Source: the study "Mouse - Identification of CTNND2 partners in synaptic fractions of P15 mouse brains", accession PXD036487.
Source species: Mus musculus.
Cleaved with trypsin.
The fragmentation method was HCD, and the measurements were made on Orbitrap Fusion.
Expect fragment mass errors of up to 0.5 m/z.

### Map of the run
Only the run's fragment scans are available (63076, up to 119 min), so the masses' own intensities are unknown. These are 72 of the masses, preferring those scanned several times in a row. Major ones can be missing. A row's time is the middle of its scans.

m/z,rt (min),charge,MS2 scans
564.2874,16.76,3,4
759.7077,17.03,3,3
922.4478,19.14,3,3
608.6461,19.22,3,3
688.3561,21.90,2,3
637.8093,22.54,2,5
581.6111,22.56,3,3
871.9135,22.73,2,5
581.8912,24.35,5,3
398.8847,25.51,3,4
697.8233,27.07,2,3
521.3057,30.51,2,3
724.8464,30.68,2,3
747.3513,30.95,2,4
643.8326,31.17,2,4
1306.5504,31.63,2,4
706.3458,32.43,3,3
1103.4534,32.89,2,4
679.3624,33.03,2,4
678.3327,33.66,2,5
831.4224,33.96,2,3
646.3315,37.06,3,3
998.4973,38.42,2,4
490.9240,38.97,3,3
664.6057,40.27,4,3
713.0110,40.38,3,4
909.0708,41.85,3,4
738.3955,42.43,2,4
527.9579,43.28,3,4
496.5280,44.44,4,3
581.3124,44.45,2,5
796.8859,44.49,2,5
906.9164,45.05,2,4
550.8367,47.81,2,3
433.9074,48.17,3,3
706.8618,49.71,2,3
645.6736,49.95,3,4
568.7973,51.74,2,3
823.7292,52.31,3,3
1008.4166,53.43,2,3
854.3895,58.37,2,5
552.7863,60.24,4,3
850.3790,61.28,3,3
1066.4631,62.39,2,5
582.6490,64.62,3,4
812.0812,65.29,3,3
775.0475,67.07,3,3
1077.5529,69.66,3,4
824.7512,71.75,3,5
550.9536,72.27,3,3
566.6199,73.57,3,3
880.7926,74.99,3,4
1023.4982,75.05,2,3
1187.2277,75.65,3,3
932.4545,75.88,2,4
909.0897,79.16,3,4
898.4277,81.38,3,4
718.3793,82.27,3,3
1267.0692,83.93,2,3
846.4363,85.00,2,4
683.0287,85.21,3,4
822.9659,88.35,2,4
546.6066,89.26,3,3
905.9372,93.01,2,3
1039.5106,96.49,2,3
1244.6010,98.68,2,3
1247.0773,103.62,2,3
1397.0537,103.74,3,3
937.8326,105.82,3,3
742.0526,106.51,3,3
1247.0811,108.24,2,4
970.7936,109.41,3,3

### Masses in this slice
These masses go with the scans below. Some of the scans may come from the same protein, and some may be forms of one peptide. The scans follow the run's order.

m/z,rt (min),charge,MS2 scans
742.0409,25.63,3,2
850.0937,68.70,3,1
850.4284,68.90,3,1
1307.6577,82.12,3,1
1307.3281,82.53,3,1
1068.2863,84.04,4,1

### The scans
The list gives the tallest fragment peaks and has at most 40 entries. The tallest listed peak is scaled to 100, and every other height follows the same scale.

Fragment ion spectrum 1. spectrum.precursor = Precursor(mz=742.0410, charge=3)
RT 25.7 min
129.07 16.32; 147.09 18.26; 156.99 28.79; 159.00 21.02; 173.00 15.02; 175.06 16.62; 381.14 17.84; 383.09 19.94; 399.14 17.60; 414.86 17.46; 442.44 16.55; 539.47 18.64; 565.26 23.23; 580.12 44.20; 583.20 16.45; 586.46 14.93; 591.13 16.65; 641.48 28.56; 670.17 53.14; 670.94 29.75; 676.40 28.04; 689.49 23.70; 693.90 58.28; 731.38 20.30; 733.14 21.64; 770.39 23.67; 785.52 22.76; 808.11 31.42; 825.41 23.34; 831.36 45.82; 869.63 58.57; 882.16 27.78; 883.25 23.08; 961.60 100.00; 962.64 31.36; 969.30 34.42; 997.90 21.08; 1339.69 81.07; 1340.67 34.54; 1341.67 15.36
Best candidate: SSQPSPTTVPASDSPPAKQDVK
Confidence: 90%
Source protein: MAP7 domain-containing protein 1 (Map7d1, A2AJI0)
Identified fragments: 129.07 -> y(1)-H2O, 147.09 -> y(1), 156.99 -> b(2)-H2O, 175.06 -> b(2), 383.09 -> b(4)-NH3, 414.86 -> y(12) 3+, 580.12 -> y(17) 3+, 586.46 -> y(11) 2+, 641.48 -> y(19) 3+, 670.17 -> y(13) 2+, 770.39 -> y(15) 2+, 785.52 -> y(7), 869.63 -> y(17) 2+, 961.60 -> y(19) 2+, 969.30 -> y(9), 1339.69 -> y(13), 1340.67 -> y(13) 13C

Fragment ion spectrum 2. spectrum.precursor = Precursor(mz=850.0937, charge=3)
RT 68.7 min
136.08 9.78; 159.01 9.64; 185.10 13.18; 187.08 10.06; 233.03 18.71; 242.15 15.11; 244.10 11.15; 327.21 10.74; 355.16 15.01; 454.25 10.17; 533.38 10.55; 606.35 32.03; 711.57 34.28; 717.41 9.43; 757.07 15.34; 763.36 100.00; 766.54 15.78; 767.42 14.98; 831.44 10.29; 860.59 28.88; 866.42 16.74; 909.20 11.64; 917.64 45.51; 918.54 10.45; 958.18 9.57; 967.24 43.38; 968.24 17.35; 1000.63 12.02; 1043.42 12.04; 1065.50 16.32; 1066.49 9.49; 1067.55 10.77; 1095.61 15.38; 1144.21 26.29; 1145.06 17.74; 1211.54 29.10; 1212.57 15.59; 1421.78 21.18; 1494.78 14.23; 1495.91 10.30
Best candidate: EMPGSLVNGLQPLPAHQENGFSPK via the M+1 peak
Confidence: 90%
Source protein: MAP7 domain-containing protein 1 (Map7d1, A2AJI0)
Identified fragments: 233.03 -> a(2), 244.10 -> y(2), 606.35 -> y(11) 2+, 711.57 -> y(13) 2+, 717.41 -> b(14) 2+, 763.36 -> y(22) 3+, 766.54 -> y(14)-H2O 2+, 860.59 -> y(16) 2+, 917.64 -> y(17) 2+, 958.18 -> y(18)-H2O 2+, 967.24 -> y(18) 2+, 1043.42 -> y(9), 1067.55 -> y(20) 2+, 1095.61 -> y(21) 2+, 1211.54 -> y(11), 1212.57 -> y(11) 13C, 1421.78 -> y(13)

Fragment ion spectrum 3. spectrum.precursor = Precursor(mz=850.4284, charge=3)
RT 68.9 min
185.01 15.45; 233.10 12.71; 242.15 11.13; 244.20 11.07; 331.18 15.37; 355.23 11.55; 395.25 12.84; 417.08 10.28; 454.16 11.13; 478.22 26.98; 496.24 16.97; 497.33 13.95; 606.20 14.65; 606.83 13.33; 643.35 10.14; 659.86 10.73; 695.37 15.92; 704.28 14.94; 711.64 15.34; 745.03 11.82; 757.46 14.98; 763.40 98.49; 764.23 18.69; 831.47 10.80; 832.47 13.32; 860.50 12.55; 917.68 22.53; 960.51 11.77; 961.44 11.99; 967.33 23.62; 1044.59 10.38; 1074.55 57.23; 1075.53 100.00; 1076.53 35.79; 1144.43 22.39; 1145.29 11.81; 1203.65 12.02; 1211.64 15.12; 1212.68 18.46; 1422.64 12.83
Best candidate: EMPGSLVNGLQPLPAHQEN[+0.9840]GFSPK via the M+1 peak
Confidence: 45%
Could also be: EMPGSLVNGLQPLPAHQENGFSPK via the M+2 peak - 35%
Source protein: MAP7 domain-containing protein 1 (Map7d1, A2AJI0)
Identified fragments, assuming the first: 233.10 -> a(2), 244.20 -> y(2), 331.18 -> y(3), 454.16 -> y(8) 2+, 478.22 -> y(4), 659.86 -> b(13)-H2O 2+, 711.64 -> y(13) 2+, 763.40 -> y(22) 3+, 832.47 -> y(15) 2+, 967.33 -> y(18) 2+, 1044.59 -> y(9), 1212.68 -> y(11), 1422.64 -> y(13)

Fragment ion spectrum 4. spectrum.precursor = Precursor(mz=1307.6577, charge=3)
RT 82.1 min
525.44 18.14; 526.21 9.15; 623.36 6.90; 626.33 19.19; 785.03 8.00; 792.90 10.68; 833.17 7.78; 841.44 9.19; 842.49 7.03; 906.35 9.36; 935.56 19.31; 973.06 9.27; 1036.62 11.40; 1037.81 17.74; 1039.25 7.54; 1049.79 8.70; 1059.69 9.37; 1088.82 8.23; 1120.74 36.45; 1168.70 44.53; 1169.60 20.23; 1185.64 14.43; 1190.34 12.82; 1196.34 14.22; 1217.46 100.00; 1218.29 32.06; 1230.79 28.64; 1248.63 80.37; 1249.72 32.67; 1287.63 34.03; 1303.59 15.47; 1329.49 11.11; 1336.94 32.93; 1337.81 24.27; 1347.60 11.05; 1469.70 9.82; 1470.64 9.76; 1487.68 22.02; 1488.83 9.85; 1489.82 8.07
Best candidate: no confident match

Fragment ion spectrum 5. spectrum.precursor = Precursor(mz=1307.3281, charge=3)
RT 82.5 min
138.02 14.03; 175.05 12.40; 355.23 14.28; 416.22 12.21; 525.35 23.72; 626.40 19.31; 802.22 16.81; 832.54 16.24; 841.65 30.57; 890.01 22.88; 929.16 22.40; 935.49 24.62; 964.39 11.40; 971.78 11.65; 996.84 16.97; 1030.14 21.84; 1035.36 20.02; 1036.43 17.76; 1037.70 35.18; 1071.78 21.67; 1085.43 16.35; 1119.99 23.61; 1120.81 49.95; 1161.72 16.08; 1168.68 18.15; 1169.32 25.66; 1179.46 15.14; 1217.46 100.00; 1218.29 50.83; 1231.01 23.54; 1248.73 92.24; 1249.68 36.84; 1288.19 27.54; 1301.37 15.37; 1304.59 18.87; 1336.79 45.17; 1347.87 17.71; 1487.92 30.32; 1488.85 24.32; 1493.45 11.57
Best candidate: IPQEPRPSPEGDPSPPPPPTPMSALVPDTPPDTPPALK
Confidence: 90%
Source protein: MAP7 domain-containing protein 1 (Map7d1, A2AJI0)
Identified fragments: 525.35 -> y(5), 626.40 -> y(6), 841.65 -> b(16) 2+, 890.01 -> b(17) 2+, 935.49 -> y(9), 1037.70 -> b(20) 2+, 1071.78 -> y(21) 2+, 1119.99 -> y(22) 2+, 1168.68 -> y(23) 2+, 1217.46 -> y(24) 2+, 1231.01 -> b(24) 2+, 1248.73 -> y(12), 1249.68 -> y(12) 13C, 1301.37 -> precursor-H2O 3+, 1336.79 -> b(26) 2+, 1347.87 -> y(13), 1487.92 -> b(14), 1488.85 -> b(14) 13C, 1493.45 -> b(29) 2+

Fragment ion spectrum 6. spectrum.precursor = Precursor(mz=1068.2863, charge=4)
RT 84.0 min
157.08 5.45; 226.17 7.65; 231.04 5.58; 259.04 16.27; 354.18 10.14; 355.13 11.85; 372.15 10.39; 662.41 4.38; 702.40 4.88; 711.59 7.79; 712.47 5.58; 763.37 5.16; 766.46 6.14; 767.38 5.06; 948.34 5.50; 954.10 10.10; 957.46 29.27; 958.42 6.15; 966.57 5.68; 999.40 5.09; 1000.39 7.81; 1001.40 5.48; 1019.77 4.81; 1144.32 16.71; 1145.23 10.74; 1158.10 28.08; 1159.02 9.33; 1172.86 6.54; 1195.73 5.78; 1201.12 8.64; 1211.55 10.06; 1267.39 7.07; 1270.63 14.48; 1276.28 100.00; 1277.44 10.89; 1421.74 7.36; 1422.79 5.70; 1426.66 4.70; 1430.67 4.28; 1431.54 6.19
Best candidate: EELAPQEPQWSLPSKEMPGSLVNGLQPLPAHQENGFSPK via the M+3 peak
Confidence: 55%
Could also be: EELAPQEPQWSLPSKEMPGSLVN[+0.9840]GLQPLPAHQENGFSPK via the M+2 peak - 5%
Source protein: MAP7 domain-containing protein 1 (Map7d1, A2AJI0), if the peptide is right
Identified fragments, assuming the first: 226.17 -> y(2)-H2O, 231.04 -> a(2), 259.04 -> b(2), 354.18 -> b(3)-H2O, 355.13 -> b(3)-NH3, 372.15 -> b(3), 763.37 -> y(22) 3+, 954.10 -> y(27) 3+, 1144.32 -> y(22) 2+, 1211.55 -> y(11), 1421.74 -> y(13), 1422.79 -> y(13) 13C, 1430.67 -> y(27) 2+

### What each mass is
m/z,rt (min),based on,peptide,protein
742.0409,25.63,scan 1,SSQPSPTTVPASDSPPAKQDVK,Map7d1
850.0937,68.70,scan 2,EMPGSLVNGLQPLPAHQENGFSPK via the M+1 peak,Map7d1
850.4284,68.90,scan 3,EMPGSLVNGLQPLPAHQEN[+0.9840]GFSPK via the M+1 peak (uncertain),Map7d1
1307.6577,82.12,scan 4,unlabelled,-
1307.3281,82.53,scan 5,IPQEPRPSPEGDPSPPPPPTPMSALVPDTPPDTPPALK,Map7d1
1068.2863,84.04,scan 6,EELAPQEPQWSLPSKEMPGSLVNGLQPLPAHQENGFSPK via the M+3 peak (uncertain),"Map7d1, if the peptide is right"

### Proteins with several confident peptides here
- Scans 1, 2, 3 and 5: 3 peptides of MAP7 domain-containing protein 1 (Map7d1, A2AJI0). These scans cover residues 21-58, 114-135 and 784-807 of its 846 residues. Scan 6 may belong here too.